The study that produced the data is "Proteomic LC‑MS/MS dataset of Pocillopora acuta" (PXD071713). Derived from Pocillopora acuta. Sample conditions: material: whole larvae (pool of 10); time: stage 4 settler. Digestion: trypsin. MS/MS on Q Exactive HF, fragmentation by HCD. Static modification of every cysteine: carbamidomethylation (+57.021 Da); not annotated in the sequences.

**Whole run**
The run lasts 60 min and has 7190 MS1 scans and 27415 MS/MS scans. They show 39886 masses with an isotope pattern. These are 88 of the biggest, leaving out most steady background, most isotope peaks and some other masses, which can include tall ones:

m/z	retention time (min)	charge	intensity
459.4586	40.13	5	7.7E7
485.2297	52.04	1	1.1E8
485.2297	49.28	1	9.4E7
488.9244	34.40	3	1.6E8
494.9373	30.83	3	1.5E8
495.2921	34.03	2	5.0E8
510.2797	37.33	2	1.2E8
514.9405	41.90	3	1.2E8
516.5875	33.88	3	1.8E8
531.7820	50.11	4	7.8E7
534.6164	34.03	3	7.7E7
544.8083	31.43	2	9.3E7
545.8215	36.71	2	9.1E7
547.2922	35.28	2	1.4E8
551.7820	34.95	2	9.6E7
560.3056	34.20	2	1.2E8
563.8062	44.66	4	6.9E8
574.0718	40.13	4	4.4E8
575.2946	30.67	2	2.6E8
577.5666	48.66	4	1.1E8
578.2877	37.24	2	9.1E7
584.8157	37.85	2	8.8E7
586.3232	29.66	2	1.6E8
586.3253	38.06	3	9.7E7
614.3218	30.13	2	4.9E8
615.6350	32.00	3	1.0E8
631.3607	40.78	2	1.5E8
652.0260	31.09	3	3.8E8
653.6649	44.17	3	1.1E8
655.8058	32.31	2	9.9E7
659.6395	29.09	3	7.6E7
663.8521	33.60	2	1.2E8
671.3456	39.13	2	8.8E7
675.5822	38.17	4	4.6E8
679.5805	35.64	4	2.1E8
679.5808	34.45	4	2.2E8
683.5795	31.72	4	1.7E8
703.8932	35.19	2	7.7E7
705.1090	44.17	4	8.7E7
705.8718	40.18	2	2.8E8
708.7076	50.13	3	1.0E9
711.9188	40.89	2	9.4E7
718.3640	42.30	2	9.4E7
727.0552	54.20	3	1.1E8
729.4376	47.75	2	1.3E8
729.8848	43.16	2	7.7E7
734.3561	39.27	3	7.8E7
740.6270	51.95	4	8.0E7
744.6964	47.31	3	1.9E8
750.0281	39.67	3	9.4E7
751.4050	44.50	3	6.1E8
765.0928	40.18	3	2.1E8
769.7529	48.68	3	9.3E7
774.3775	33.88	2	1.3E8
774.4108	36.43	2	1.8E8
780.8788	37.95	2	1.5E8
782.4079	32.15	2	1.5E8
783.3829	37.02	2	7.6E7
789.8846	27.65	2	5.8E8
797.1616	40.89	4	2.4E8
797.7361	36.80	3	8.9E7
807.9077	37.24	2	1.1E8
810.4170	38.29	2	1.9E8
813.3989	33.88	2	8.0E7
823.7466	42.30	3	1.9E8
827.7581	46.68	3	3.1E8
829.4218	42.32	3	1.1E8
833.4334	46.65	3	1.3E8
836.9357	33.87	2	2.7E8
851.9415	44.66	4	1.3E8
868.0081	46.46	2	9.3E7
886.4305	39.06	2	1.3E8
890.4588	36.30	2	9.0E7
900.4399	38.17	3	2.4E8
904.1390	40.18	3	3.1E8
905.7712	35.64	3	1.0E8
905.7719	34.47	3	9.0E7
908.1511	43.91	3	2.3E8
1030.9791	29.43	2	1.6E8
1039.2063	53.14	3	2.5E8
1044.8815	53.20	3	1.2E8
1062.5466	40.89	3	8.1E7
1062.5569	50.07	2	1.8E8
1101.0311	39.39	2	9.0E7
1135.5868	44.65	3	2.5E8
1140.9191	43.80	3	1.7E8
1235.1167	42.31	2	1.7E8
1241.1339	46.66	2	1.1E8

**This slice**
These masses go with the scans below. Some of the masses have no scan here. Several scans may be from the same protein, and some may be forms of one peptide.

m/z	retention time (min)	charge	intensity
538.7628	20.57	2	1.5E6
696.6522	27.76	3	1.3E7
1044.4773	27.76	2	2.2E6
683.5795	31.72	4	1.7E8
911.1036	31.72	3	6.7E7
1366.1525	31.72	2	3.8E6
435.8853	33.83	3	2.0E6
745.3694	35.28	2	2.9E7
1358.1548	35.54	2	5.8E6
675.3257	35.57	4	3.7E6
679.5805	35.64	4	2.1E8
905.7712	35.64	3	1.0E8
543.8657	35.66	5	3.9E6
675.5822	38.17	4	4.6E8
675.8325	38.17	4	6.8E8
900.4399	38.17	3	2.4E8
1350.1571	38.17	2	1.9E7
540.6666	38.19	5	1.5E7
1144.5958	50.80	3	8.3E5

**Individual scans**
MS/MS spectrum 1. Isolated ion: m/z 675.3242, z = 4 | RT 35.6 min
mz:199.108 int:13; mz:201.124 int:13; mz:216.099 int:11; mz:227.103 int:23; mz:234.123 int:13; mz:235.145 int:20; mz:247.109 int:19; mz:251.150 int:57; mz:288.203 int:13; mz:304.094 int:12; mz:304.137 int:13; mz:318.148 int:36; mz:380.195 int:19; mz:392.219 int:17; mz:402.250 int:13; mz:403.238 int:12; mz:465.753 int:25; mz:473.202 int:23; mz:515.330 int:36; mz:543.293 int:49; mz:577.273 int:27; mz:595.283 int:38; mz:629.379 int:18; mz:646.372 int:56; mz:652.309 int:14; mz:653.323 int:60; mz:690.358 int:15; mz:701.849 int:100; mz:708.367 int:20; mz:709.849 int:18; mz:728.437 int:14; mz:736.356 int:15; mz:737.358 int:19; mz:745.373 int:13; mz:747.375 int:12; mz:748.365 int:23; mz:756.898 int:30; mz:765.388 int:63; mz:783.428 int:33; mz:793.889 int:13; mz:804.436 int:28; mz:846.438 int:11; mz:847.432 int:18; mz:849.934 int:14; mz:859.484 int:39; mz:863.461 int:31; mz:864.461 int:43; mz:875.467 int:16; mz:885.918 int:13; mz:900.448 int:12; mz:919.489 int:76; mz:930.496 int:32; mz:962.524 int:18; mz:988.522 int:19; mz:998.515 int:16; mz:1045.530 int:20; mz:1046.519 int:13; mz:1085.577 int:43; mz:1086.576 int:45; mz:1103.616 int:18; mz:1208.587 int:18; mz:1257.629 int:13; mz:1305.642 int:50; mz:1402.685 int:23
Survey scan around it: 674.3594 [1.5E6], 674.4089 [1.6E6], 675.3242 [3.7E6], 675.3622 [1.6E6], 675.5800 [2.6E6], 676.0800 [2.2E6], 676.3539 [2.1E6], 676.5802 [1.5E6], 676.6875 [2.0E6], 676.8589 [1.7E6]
Labelled peaks:
m/z 288.20: y2 +LR
m/z 402.25: y3 +N
m/z 515.33: y4 +L
m/z 646.37: y5 +M
m/z 783.43: y6 +H
m/z 392.22: y6++
m/z 930.50: y7 +F
m/z 465.75: y7++
m/z 1045.53: y8 +D
m/z 1208.59: y9 +Y
m/z 1305.64: y10 +P
m/z 653.32: y10++
m/z 1402.69: y11 +P
m/z 701.85: y11++
m/z 745.37: y12++ +S
m/z 251.15: b2 +LH
m/z 380.20: b3 +E
m/z 595.28: b5 +NT
m/z 708.37: b6 +I
m/z 765.39: b7 +G
m/z 864.46: b8 +V
m/z 736.36: y12-H2O++
m/z 577.27: b5-H2O
m/z 690.36: b6-H2O
m/z 747.38: b7-H2O
m/z 748.37: b7-NH3
m/z 846.44: b8-H2O
m/z 847.43: b8-NH3
m/z 216.10: int(NT)
m/z 247.11: int(VM[+15.9949])
m/z 473.20: int(PPYD)
Rank 1: LHENTIGVM[+15.9949]TN[-17.0265]SPPYDFHMLNLR
Probability correct: 0.70
Protein: Choloylglycine hydrolase/NAAA C-terminal domain-containing protein (PMEA_00025238, A0AAU9XLW7, Pocillopora meandrina), if the peptide is right

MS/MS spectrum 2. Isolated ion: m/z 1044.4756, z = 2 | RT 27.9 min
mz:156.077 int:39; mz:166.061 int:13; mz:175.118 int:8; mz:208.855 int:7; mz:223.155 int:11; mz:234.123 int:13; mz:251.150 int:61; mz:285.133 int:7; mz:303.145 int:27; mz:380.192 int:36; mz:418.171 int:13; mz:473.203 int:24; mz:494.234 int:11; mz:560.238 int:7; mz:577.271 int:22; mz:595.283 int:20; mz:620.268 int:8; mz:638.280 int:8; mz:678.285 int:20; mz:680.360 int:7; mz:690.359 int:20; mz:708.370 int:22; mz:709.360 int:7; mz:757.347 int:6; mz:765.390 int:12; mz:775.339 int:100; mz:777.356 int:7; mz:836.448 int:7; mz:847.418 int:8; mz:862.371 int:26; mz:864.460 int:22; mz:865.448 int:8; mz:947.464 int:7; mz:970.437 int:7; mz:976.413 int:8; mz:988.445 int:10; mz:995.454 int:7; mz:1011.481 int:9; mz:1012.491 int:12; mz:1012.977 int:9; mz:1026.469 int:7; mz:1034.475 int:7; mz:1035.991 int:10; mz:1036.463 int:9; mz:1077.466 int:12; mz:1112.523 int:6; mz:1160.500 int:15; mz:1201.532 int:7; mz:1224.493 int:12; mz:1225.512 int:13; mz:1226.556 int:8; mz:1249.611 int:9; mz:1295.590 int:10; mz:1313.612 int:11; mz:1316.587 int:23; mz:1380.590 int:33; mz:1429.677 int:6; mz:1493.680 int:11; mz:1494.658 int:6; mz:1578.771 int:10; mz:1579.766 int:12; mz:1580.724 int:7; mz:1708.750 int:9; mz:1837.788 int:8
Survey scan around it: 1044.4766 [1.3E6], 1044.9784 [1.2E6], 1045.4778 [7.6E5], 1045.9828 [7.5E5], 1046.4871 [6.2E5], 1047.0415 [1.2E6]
Labelled peaks:
m/z 156.08: y1 +H
m/z 303.15: y2 +F
m/z 418.17: y3 +D
m/z 678.29: y5 +PY
m/z 775.34: y6 +P
m/z 862.37: y7 +S
m/z 976.41: y8 +N
m/z 1077.47: y9 +T
m/z 1224.49: y10 +M[+15.9949]
m/z 1380.59: y12 +GV
m/z 1493.68: y13 +I
m/z 1708.75: y15 +NT
m/z 1837.79: y16 +E
m/z 251.15: b2 +LH
m/z 380.19: b3 +E
m/z 494.23: b4 +N
m/z 595.28: b5 +T
m/z 708.37: b6 +I
m/z 765.39: b7 +G
m/z 864.46: b8 +V
m/z 1011.48: b9 +M[+15.9949]
m/z 1112.52: b10 +T
m/z 1313.61: b12 +NS
m/z 285.13: y2-H2O
m/z 1160.50: y10-CH4SO
m/z 1316.59: y12-CH4SO
m/z 1429.68: y13-CH4SO
m/z 577.27: b5-H2O
m/z 690.36: b6-H2O
m/z 847.42: b8-NH3
m/z 1249.61: b12-CH4SO
m/z 1295.59: b12-H2O
m/z 223.16: a2
m/z 473.20: int(PPYD)
m/z 620.27: int(PPYDF)
Rank 1: LHENTIGVM[+15.9949]TNSPPYDFH
Probability correct: 0.99
Protein: Choloylglycine hydrolase/NAAA C-terminal domain-containing protein (PMEA_00025238, A0AAU9XLW7, Pocillopora meandrina)

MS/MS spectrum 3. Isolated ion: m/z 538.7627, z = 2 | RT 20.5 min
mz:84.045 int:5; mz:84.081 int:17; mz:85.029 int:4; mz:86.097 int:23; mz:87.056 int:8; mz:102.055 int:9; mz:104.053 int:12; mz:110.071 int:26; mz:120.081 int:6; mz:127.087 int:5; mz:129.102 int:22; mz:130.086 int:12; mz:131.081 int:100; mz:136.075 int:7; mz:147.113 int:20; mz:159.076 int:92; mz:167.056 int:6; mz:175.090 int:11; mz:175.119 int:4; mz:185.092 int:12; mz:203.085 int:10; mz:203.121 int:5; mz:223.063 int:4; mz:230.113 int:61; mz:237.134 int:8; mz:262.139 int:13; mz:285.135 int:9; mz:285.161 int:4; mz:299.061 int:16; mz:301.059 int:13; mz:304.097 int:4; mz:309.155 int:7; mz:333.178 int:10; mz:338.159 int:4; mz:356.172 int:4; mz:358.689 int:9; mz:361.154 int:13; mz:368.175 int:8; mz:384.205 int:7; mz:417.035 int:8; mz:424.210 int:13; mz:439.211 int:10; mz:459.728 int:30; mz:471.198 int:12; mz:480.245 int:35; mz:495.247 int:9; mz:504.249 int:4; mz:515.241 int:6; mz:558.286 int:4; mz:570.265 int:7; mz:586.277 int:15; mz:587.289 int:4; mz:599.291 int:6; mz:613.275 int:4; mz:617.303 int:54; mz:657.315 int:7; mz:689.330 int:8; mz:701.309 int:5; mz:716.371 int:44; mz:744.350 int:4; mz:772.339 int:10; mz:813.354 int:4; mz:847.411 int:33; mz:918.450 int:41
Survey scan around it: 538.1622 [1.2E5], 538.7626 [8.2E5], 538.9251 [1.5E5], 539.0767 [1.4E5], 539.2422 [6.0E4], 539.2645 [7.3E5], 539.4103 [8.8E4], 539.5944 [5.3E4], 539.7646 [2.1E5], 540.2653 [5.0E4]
Labelled peaks:
m/z 147.11: y1 +K
m/z 262.14: y2 +D
m/z 333.18: y3 +A
m/z 480.25: y4 +F
m/z 617.30: y5 +H
m/z 309.16: y5++
m/z 716.37: y6 +V
m/z 358.69: y6++
m/z 847.41: y7 +M
m/z 424.21: y7++
m/z 918.45: y8 +A
m/z 459.73: y8++
m/z 495.25: y9++ +A
m/z 159.08: b2 +SA
m/z 230.11: b3 +A
m/z 361.15: b4 +M
m/z 744.35: b7 +VHF
m/z 129.10: y1-H2O
m/z 130.09: y1-NH3
m/z 599.29: y5-H2O
m/z 131.08: a2
m/z 175.09: int(AM-CO)
m/z 203.09: int(AM)
m/z 237.13: int(VH)
m/z 285.14: int(HF)
m/z 356.17: int(HFA)
m/z 368.18: int(MVH)
m/z 384.21: int(VHF)
m/z 439.21: int(AMVH)
m/z 471.20: int(HFAD)
m/z 515.24: int(MVHF)
m/z 84.08: imm. K-NH3
m/z 104.05: imm. M
m/z 110.07: imm. H
m/z 120.08: imm. F
Rank 1: SAAMVHFADK
Probability correct: 0.99
Protein: Choloylglycine hydrolase/NAAA C-terminal domain-containing protein (PMEA_00025238, A0AAU9XLW7, Pocillopora meandrina)

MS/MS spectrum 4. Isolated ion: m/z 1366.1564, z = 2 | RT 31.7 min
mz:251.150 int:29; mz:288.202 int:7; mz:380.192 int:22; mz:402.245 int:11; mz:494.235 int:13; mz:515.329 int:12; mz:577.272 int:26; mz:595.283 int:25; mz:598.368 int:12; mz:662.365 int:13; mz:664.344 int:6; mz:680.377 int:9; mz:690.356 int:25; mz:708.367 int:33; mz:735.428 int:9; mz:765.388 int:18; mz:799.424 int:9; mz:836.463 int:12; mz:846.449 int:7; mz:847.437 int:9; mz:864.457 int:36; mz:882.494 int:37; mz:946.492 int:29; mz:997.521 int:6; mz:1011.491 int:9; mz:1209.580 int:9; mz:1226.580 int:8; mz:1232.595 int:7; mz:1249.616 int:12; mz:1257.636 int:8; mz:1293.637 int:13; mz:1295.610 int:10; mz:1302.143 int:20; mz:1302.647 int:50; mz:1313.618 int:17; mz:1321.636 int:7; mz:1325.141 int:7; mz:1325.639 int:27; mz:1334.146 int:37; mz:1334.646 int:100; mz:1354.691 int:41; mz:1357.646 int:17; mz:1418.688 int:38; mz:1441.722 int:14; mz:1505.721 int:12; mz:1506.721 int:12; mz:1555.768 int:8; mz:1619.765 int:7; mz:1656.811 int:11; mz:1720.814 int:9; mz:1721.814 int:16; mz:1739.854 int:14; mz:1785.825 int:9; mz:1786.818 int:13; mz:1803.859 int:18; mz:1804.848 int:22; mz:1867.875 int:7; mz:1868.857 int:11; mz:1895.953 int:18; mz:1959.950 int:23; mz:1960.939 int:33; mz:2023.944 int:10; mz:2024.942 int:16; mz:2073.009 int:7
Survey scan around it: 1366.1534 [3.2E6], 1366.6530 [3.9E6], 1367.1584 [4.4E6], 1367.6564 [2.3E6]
Against scan 2, the neutral mass is about 643.36 Da heavier. Recurring here: that scan's b3, b4, b5, b6, b7, b8, b9 and b12. Moved by the same mass: scan 2's y1 to 799.42 (y6 here), y2 to 946.49 (y7 here), y5 to 1321.64 (y10 here), y6 to 1418.69 (y11 here), y7 to 1505.72 (y12 here).
Labelled peaks:
m/z 288.20: y2 +LR
m/z 402.25: y3 +N
m/z 515.33: y4 +L
m/z 662.37: y5 +M[+15.9949]
m/z 799.42: y6 +H
m/z 946.49: y7 +F
m/z 1321.64: y10 +PYD
m/z 1418.69: y11 +P
m/z 1505.72: y12 +S
m/z 1619.77: y13 +N
m/z 1720.81: y14 +T
m/z 2023.94: y17 +GVM[+15.9949]
m/z 251.15: b2 +LH
m/z 380.19: b3 +E
m/z 494.24: b4 +N
m/z 595.28: b5 +T
m/z 708.37: b6 +I
m/z 765.39: b7 +G
m/z 864.46: b8 +V
m/z 1011.49: b9 +M[+15.9949]
m/z 1226.58: b11 +TN
m/z 1313.62: b12 +S
m/z 1785.83: b16
m/z 598.37: y5-CH4SO
m/z 735.43: y6-CH4SO
m/z 882.49: y7-CH4SO
m/z 997.52: y8-CH4SO
m/z 1257.64: y10-CH4SO
m/z 1354.69: y11-CH4SO
m/z 1441.72: y12-CH4SO
m/z 1555.77: y13-CH4SO
m/z 1656.81: y14-CH4SO
m/z 2073.01: y18-CH4SO
m/z 577.27: b5-H2O
m/z 690.36: b6-H2O
m/z 846.45: b8-H2O
m/z 847.44: b8-NH3
m/z 1249.62: b12-CH4SO
m/z 1295.61: b12-H2O
m/z 1721.81: b16-CH4SO
m/z 836.46: a8
m/z 1334.15: prec-CH4SO++
m/z 1357.65: prec-NH3++
m/z 1334.65: prec-CH4SO++ 13C
m/z 1506.72: y12 13C
m/z 1786.82: b16 13C
m/z 2024.94: y17 13C
Rank 1: LHENTIGVM[+15.9949]TNSPPYDFHM[+15.9949]LNLR
Probability correct: 0.98
Protein: Choloylglycine hydrolase/NAAA C-terminal domain-containing protein (PMEA_00025238, A0AAU9XLW7, Pocillopora meandrina)

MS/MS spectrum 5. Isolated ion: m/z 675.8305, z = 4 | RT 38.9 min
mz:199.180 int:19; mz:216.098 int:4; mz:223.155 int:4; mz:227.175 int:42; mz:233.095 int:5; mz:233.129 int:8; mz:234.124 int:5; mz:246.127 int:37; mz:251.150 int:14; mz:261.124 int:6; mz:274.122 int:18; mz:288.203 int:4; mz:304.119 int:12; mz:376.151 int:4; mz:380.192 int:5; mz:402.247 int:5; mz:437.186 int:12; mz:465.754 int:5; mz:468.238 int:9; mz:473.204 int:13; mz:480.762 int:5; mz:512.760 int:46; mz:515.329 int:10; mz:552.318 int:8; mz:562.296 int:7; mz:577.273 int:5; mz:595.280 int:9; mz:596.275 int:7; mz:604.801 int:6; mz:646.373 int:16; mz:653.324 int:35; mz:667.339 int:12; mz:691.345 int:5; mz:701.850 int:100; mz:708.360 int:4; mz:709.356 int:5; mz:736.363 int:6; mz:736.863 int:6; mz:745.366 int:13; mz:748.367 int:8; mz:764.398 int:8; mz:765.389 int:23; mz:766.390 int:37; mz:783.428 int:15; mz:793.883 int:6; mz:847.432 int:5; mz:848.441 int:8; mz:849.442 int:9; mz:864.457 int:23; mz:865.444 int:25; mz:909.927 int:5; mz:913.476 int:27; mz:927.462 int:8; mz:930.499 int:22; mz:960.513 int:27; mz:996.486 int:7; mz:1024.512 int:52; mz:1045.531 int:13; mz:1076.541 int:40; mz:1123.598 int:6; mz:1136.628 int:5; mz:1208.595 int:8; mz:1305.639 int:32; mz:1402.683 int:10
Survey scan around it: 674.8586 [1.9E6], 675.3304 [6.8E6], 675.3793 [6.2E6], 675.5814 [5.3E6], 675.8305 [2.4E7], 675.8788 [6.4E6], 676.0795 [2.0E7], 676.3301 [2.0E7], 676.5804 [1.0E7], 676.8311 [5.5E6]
Labelled peaks:
m/z 288.20: y2 +LR
m/z 402.25: y3 +N
m/z 515.33: y4 +L
m/z 646.37: y5 +M
m/z 783.43: y6 +H
m/z 930.50: y7 +F
m/z 465.75: y7++
m/z 1045.53: y8 +D
m/z 1208.60: y9 +Y
m/z 604.80: y9++
m/z 1305.64: y10 +P
m/z 653.32: y10++
m/z 1402.68: y11 +P
m/z 701.85: y11++
m/z 468.24: y11+++
m/z 745.37: y12++ +S
m/z 996.49: y17++
m/z 251.15: b2 +LH
m/z 380.19: b3 +E
m/z 595.28: b5 +NT
m/z 708.36: b6 +I
m/z 765.39: b7 +G
m/z 864.46: b8 +V
m/z 913.48: y7-NH3
m/z 736.36: y12-H2O++
m/z 736.86: y12-NH3++
m/z 793.88: y13-NH3++
m/z 909.93: y15-NH3++
m/z 577.27: b5-H2O
m/z 691.35: b6-NH3
m/z 748.37: b7-NH3
m/z 847.43: b8-NH3
m/z 223.16: a2
m/z 216.10: int(NT)
m/z 233.10: int(MT)
m/z 233.13: int(PY-CO)
m/z 261.12: int(PY)
m/z 376.15: int(PYD)
m/z 473.20: int(PPYD)
m/z 766.39: b7 13C
m/z 848.44: b8-NH3 13C
Rank 1: LHENTIGVMTNSPPYDFHMLNLR as its M+1 isotope
Probability correct: 0.75
Could also be: LHENTIGVMTN[+0.9840]SPPYDFHMLNLR (prob. 0.10)
Protein: Choloylglycine hydrolase/NAAA C-terminal domain-containing protein (PMEA_00025238, A0AAU9XLW7, Pocillopora meandrina)

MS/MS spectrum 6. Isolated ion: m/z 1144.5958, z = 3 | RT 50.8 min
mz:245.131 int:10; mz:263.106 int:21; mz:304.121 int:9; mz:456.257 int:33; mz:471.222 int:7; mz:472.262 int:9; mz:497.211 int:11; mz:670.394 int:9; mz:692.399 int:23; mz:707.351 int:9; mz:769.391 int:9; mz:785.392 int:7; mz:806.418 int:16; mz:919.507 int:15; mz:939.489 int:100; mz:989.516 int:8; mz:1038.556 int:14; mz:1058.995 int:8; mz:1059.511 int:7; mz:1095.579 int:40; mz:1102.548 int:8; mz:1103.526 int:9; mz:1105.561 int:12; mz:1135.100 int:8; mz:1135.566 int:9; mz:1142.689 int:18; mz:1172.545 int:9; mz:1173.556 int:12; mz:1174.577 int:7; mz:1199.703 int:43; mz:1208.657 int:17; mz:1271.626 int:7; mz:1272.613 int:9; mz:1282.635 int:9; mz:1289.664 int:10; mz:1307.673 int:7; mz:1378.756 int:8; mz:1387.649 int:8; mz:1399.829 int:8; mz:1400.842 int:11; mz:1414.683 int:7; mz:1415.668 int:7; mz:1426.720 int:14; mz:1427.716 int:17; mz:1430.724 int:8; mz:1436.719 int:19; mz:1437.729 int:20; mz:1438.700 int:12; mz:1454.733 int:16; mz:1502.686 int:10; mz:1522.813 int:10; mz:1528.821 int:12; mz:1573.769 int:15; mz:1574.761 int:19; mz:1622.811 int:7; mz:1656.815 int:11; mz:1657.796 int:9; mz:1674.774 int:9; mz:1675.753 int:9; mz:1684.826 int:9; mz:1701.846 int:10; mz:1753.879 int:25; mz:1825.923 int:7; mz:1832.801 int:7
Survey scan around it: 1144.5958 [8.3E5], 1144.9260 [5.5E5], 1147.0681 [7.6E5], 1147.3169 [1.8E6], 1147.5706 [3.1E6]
Labelled peaks:
m/z 456.26: y4
m/z 670.39: y6 +LT
m/z 939.49: y9 +PGD
m/z 1038.56: y10 +V
m/z 1095.58: y11 +G
m/z 1208.66: y12 +L
m/z 1378.76: y14 +GL
Rank 1: FAHDPLVLGETTFPATGQGNGLLGVPGDLTPPSR
Probability correct: 0.60
Protein: Choloylglycine hydrolase/NAAA C-terminal domain-containing protein (PMEA_00025238, A0AAU9XLW7, Pocillopora meandrina), if the peptide is right

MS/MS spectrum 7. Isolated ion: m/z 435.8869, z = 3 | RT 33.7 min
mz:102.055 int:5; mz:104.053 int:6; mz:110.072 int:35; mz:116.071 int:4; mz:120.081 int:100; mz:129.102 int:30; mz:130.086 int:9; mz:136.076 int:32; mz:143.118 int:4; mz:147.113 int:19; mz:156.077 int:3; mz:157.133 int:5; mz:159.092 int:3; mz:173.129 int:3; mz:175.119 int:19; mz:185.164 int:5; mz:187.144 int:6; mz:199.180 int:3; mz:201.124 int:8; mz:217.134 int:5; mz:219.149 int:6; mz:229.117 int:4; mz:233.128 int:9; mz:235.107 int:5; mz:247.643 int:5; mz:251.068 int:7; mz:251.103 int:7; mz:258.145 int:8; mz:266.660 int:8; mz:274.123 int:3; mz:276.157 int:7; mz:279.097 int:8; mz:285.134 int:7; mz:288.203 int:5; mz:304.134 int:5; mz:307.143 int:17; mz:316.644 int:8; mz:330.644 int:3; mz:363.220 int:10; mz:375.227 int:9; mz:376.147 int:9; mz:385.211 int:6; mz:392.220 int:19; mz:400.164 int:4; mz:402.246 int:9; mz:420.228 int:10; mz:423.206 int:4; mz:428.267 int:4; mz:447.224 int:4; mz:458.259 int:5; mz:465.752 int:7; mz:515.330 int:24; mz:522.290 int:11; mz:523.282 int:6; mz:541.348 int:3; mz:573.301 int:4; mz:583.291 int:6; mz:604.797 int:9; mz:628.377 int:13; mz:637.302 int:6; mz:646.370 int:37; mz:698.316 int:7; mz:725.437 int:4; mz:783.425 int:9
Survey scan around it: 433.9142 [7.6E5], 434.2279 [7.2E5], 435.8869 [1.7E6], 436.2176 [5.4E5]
Relative to scan 4, the neutral mass is about 1425.66 Da lighter. The peaks in common include scan 4's y2, y3 and y4.
Labelled peaks:
m/z 175.12: y1 +R
m/z 288.20: y2 +L
m/z 402.25: y3 +N
m/z 515.33: y4 +L
m/z 646.37: y5 +M
m/z 783.43: y6 +H
m/z 392.22: y6++
m/z 465.75: y7++ +F
m/z 604.80: y9++ +YD
m/z 376.15: b3 +PYD
m/z 330.64: b5++ +FH
m/z 233.13: a2
m/z 251.10: int(YD-CO)
m/z 279.10: int(YD)
m/z 285.13: int(FH)
m/z 400.16: int(DFH)
m/z 104.05: imm. M
m/z 110.07: imm. H
m/z 120.08: imm. F
m/z 136.08: imm. Y
Rank 1: PYDFHMLNLR
Probability correct: 0.99
Protein: Choloylglycine hydrolase/NAAA C-terminal domain-containing protein (PMEA_00025238, A0AAU9XLW7, Pocillopora meandrina)

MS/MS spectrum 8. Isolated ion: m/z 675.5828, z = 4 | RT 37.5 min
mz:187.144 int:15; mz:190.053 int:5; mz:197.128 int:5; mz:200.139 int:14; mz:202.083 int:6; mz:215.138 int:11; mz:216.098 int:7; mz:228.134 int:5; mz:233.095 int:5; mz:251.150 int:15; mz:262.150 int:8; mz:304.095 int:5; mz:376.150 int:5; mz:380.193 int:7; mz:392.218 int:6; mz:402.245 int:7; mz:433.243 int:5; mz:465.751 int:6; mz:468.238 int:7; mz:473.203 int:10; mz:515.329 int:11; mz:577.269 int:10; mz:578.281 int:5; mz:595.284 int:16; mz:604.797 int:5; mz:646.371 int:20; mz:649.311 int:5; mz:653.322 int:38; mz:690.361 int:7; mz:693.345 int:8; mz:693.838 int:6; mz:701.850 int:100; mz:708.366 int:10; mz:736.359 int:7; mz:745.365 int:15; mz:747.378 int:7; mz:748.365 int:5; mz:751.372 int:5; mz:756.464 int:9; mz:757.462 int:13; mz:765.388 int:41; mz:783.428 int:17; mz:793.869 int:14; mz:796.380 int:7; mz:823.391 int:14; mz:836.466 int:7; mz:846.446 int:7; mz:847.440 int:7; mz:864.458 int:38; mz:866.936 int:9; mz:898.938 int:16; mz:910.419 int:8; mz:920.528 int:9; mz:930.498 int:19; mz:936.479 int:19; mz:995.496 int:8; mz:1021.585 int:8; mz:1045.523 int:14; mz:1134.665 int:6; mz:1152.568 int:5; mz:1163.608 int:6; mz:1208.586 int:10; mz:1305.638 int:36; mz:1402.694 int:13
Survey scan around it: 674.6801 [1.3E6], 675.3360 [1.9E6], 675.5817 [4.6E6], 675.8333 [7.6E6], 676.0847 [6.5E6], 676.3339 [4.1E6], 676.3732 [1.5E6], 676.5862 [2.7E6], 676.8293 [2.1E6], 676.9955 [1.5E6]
Against scan 4, this peptide measures about 32.00 Da lighter. Shared peaks include scan 4's b2, b3, b5, b6, b7, b8, y3 and y4.
Labelled peaks:
m/z 402.25: y3 +NLR
m/z 515.33: y4 +L
m/z 646.37: y5 +M
m/z 783.43: y6 +H
m/z 392.22: y6++
m/z 930.50: y7 +F
m/z 465.75: y7++
m/z 1045.52: y8 +D
m/z 1208.59: y9 +Y
m/z 604.80: y9++
m/z 1305.64: y10 +P
m/z 653.32: y10++
m/z 1402.69: y11 +P
m/z 701.85: y11++
m/z 468.24: y11+++
m/z 745.37: y12++ +S
m/z 251.15: b2 +LH
m/z 380.19: b3 +E
m/z 595.28: b5 +NT
m/z 708.37: b6 +I
m/z 765.39: b7 +G
m/z 864.46: b8 +V
m/z 995.50: b9 +M
m/z 649.31: b12++ +TNS
m/z 736.36: y12-H2O++
m/z 793.87: y13-NH3++
m/z 577.27: b5-H2O
m/z 690.36: b6-H2O
m/z 747.38: b7-H2O
m/z 748.37: b7-NH3
m/z 846.45: b8-H2O
m/z 836.47: a8
m/z 187.14: int(TI-CO)
m/z 197.13: int(TI-H2O)
m/z 200.14: int(LN-CO)
m/z 202.08: int(NS)
m/z 215.14: int(TI)
m/z 216.10: int(NT)
m/z 228.13: int(LN)
m/z 233.10: int(MT)
m/z 376.15: int(PYD)
m/z 473.20: int(PPYD)
Rank 1: LHENTIGVMTNSPPYDFHMLNLR
Probability correct: 0.99
Protein: Choloylglycine hydrolase/NAAA C-terminal domain-containing protein (PMEA_00025238, A0AAU9XLW7, Pocillopora meandrina)

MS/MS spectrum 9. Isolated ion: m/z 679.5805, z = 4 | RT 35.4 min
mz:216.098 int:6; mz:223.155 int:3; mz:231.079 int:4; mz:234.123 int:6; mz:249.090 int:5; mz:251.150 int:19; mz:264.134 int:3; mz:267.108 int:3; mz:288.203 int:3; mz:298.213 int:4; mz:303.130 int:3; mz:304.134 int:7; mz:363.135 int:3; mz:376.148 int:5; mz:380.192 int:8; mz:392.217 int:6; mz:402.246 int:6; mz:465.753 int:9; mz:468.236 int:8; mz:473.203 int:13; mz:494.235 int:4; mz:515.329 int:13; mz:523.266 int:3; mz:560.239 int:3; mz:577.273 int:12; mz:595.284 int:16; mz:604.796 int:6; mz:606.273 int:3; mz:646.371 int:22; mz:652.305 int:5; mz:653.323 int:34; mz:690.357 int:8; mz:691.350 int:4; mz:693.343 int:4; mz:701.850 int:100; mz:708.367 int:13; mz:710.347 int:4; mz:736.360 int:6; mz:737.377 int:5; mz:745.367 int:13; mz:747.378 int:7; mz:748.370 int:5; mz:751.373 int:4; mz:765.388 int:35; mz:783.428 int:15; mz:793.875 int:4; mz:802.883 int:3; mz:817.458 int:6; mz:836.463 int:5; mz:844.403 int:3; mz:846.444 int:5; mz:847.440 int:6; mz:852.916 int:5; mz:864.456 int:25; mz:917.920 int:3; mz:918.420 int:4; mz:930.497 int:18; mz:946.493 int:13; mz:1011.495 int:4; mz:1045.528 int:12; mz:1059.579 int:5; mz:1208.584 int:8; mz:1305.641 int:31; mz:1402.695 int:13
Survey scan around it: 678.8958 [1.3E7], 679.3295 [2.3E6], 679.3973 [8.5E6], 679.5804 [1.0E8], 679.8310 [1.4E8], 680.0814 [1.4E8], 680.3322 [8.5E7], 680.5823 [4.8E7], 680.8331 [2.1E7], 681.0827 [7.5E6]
Against scan 4, this peptide measures about 16.01 Da lighter. The peaks in common include that scan's b5, b6, b7, b8, b9, y2, y3 and y4. Moved by the same mass: scan 4's y5 to 646.37, y6 to 783.43, y7 to 930.50, y10 to 1305.64, y11 to 1402.70.
Labelled peaks:
m/z 288.20: y2 +LR
m/z 402.25: y3 +N
m/z 515.33: y4 +L
m/z 646.37: y5 +M
m/z 783.43: y6 +H
m/z 392.22: y6++
m/z 930.50: y7 +F
m/z 465.75: y7++
m/z 1045.53: y8 +D
m/z 523.27: y8++
m/z 1208.58: y9 +Y
m/z 604.80: y9++
m/z 1305.64: y10 +P
m/z 653.32: y10++
m/z 1402.70: y11 +P
m/z 701.85: y11++
m/z 468.24: y11+++
m/z 745.37: y12++ +S
m/z 852.92: y14++ +TN
m/z 251.15: b2 +LH
m/z 380.19: b3 +E
m/z 494.24: b4 +N
m/z 595.28: b5 +T
m/z 708.37: b6 +I
m/z 765.39: b7 +G
m/z 864.46: b8 +V
m/z 1011.50: b9 +M[+15.9949]
m/z 693.34: y11-NH3++
m/z 736.36: y12-H2O++
m/z 793.88: y13-NH3++
m/z 844.40: y14-NH3++
m/z 917.92: y15-NH3++
m/z 577.27: b5-H2O
m/z 690.36: b6-H2O
m/z 747.38: b7-H2O
m/z 846.44: b8-H2O
m/z 223.16: a2
m/z 836.46: a8
m/z 216.10: int(NT)
m/z 231.08: int(M[+15.9949]T-H2O)
m/z 249.09: int(M[+15.9949]T)
m/z 267.11: int(HE)
m/z 303.13: int(TNS)
m/z 304.13: int(GVM[+15.9949])
m/z 363.14: int(M[+15.9949]TN)
m/z 376.15: int(PYD)
m/z 473.20: int(PPYD)
m/z 918.42: y15-NH3++ 13C
Rank 1: LHENTIGVM[+15.9949]TNSPPYDFHMLNLR
Probability correct: 0.99
Protein: Choloylglycine hydrolase/NAAA C-terminal domain-containing protein (PMEA_00025238, A0AAU9XLW7, Pocillopora meandrina)

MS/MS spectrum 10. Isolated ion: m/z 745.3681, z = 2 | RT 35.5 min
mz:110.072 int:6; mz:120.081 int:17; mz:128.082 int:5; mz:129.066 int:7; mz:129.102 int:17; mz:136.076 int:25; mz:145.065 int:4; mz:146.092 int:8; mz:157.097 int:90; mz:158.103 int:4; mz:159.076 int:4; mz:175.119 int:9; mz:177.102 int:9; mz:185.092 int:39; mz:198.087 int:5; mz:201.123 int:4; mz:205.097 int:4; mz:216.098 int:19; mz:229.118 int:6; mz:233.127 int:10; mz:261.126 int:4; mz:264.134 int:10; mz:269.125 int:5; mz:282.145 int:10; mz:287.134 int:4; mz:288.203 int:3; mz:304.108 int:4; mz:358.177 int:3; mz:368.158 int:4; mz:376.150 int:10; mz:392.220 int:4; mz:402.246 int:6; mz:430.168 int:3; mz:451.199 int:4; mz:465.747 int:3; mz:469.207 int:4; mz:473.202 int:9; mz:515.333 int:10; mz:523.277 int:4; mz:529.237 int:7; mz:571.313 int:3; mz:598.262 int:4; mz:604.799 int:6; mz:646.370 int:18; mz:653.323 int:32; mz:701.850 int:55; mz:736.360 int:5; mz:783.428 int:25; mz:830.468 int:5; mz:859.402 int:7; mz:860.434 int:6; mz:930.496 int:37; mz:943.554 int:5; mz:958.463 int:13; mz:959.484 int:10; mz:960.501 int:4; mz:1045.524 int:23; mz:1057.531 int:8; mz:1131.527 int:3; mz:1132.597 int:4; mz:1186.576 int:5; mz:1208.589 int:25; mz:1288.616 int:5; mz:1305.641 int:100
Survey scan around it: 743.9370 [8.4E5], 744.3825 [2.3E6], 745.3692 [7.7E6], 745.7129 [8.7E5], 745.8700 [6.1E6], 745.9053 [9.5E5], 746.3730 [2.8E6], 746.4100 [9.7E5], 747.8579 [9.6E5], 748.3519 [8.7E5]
Against scan 7, the neutral mass is about 184.08 Da heavier. Recurring here: that scan's y1, y2, y3, y4, y5, y6, y6++ and y9++.
Labelled peaks:
m/z 175.12: y1 +R
m/z 288.20: y2 +L
m/z 402.25: y3 +N
m/z 515.33: y4 +L
m/z 646.37: y5 +M
m/z 783.43: y6 +H
m/z 392.22: y6++
m/z 930.50: y7 +F
m/z 1045.52: y8 +D
m/z 1208.59: y9 +Y
m/z 604.80: y9++
m/z 1305.64: y10 +P
m/z 653.32: y10++
m/z 701.85: y11++ +P
m/z 185.09: b2 +SP
m/z 282.15: b3 +P
m/z 1288.62: y10-NH3
m/z 264.13: b3-H2O
m/z 157.10: a2
m/z 736.36: prec-H2O++
m/z 233.13: int(PY-CO)
m/z 261.13: int(PY)
m/z 358.18: int(PPY)
m/z 376.15: int(PYD)
m/z 473.20: int(PPYD)
m/z 110.07: imm. H
m/z 120.08: imm. F
m/z 136.08: imm. Y
Rank 1: SPPYDFHMLNLR
Probability correct: 0.99
Protein: Choloylglycine hydrolase/NAAA C-terminal domain-containing protein (PMEA_00025238, A0AAU9XLW7, Pocillopora meandrina)

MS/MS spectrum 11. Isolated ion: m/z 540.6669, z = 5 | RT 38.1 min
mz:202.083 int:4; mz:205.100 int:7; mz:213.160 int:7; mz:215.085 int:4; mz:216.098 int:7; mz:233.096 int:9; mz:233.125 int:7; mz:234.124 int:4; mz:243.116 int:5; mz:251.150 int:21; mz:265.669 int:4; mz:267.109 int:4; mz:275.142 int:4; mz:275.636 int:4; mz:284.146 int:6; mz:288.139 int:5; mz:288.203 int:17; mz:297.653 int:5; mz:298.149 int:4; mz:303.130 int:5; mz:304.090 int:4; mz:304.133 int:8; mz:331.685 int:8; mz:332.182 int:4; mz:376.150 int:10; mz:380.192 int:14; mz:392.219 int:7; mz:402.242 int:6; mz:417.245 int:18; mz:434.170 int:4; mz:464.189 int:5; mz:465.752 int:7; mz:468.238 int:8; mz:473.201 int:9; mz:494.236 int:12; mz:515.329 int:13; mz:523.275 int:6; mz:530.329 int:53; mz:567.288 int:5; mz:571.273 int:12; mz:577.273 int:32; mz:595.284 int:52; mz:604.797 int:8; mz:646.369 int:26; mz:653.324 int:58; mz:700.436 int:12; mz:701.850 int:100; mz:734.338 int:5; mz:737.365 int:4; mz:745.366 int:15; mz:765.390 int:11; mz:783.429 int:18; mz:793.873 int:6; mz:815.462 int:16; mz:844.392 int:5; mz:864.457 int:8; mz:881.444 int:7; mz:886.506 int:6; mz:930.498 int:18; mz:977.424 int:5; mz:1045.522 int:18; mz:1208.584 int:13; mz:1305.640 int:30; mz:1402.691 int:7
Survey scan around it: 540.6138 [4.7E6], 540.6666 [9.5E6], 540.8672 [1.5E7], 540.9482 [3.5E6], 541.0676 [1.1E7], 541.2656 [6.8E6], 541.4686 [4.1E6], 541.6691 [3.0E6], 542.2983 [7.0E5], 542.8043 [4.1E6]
Same neutral mass as scan 8, in a different charge state. Recurring here: that scan's y9, y9++, y10, y10++, y11, y11++, y11+++ and y12++.
Labelled peaks:
m/z 288.20: y2 +LR
m/z 402.24: y3 +N
m/z 515.33: y4 +L
m/z 646.37: y5 +M
m/z 783.43: y6 +H
m/z 392.22: y6++
m/z 930.50: y7 +F
m/z 465.75: y7++
m/z 1045.52: y8 +D
m/z 1208.58: y9 +Y
m/z 604.80: y9++
m/z 1305.64: y10 +P
m/z 653.32: y10++
m/z 1402.69: y11 +P
m/z 701.85: y11++
m/z 468.24: y11+++
m/z 745.37: y12++ +S
m/z 251.15: b2 +LH
m/z 380.19: b3 +E
m/z 494.24: b4 +N
m/z 595.28: b5 +T
m/z 765.39: b7 +IG
m/z 864.46: b8 +V
m/z 793.87: y13-NH3++
m/z 844.39: y14-NH3++
m/z 577.27: b5-H2O
m/z 737.37: b14-H2O++
m/z 567.29: a5
m/z 202.08: int(NS)
m/z 205.10: int(MT-CO)
m/z 215.09: int(MT-H2O)
m/z 216.10: int(NT)
m/z 233.10: int(MT)
m/z 267.11: int(HE)
m/z 288.14: int(GVM)
m/z 303.13: int(TNS)
m/z 376.15: int(PYD)
m/z 434.17: int(MTNS)
m/z 473.20: int(PPYD)
Rank 1: LHENTIGVMTNSPPYDFHMLNLR
Probability correct: 0.99
Protein: Choloylglycine hydrolase/NAAA C-terminal domain-containing protein (PMEA_00025238, A0AAU9XLW7, Pocillopora meandrina)

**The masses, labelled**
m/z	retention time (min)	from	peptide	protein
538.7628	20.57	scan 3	SAAMVHFADK	Choloylglycine hydrolase/NAAA C-terminal domain-containing protein (A0AAU9XLW7)
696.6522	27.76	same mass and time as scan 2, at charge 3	LHENTIGVM[+15.9949]TNSPPYDFH	Choloylglycine hydrolase/NAAA C-terminal domain-containing protein (A0AAU9XLW7)
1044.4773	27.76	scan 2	LHENTIGVM[+15.9949]TNSPPYDFH	Choloylglycine hydrolase/NAAA C-terminal domain-containing protein (A0AAU9XLW7)
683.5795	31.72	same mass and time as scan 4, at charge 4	LHENTIGVM[+15.9949]TNSPPYDFHM[+15.9949]LNLR	Choloylglycine hydrolase/NAAA C-terminal domain-containing protein (A0AAU9XLW7)
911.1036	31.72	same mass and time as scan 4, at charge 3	LHENTIGVM[+15.9949]TNSPPYDFHM[+15.9949]LNLR	Choloylglycine hydrolase/NAAA C-terminal domain-containing protein (A0AAU9XLW7)
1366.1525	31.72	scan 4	LHENTIGVM[+15.9949]TNSPPYDFHM[+15.9949]LNLR	Choloylglycine hydrolase/NAAA C-terminal domain-containing protein (A0AAU9XLW7)
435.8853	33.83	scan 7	PYDFHMLNLR	Choloylglycine hydrolase/NAAA C-terminal domain-containing protein (A0AAU9XLW7)
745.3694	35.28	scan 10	SPPYDFHMLNLR	Choloylglycine hydrolase/NAAA C-terminal domain-containing protein (A0AAU9XLW7)
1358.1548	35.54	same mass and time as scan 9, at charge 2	LHENTIGVM[+15.9949]TNSPPYDFHMLNLR	Choloylglycine hydrolase/NAAA C-terminal domain-containing protein (A0AAU9XLW7)
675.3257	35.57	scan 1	LHENTIGVM[+15.9949]TN[-17.0265]SPPYDFHMLNLR (uncertain)	Choloylglycine hydrolase/NAAA C-terminal domain-containing protein (A0AAU9XLW7), if the peptide is right
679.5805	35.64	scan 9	LHENTIGVM[+15.9949]TNSPPYDFHMLNLR	Choloylglycine hydrolase/NAAA C-terminal domain-containing protein (A0AAU9XLW7)
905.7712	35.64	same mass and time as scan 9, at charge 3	LHENTIGVM[+15.9949]TNSPPYDFHMLNLR	Choloylglycine hydrolase/NAAA C-terminal domain-containing protein (A0AAU9XLW7)
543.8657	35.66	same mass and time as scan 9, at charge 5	LHENTIGVM[+15.9949]TNSPPYDFHMLNLR	Choloylglycine hydrolase/NAAA C-terminal domain-containing protein (A0AAU9XLW7)
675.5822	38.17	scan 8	LHENTIGVMTNSPPYDFHMLNLR	Choloylglycine hydrolase/NAAA C-terminal domain-containing protein (A0AAU9XLW7)
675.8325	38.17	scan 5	LHENTIGVMTNSPPYDFHMLNLR as its M+1 isotope (modification uncertain)	Choloylglycine hydrolase/NAAA C-terminal domain-containing protein (A0AAU9XLW7)
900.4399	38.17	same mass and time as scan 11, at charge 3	LHENTIGVMTNSPPYDFHMLNLR	Choloylglycine hydrolase/NAAA C-terminal domain-containing protein (A0AAU9XLW7)
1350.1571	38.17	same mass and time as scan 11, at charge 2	LHENTIGVMTNSPPYDFHMLNLR	Choloylglycine hydrolase/NAAA C-terminal domain-containing protein (A0AAU9XLW7)
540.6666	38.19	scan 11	LHENTIGVMTNSPPYDFHMLNLR	Choloylglycine hydrolase/NAAA C-terminal domain-containing protein (A0AAU9XLW7)
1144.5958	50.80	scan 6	FAHDPLVLGETTFPATGQGNGLLGVPGDLTPPSR (uncertain)	Choloylglycine hydrolase/NAAA C-terminal domain-containing protein (A0AAU9XLW7), if the peptide is right

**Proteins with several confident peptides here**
- Scans 2, 3, 4, 5, 7, 8, 9, 10 and 11: 5 peptides of Choloylglycine hydrolase/NAAA C-terminal domain-containing protein (PMEA_00025238, A0AAU9XLW7, Pocillopora meandrina). These scans cover residues 192-214 and 259-268 of its 370 residues. Scans 1 and 6 may belong here too.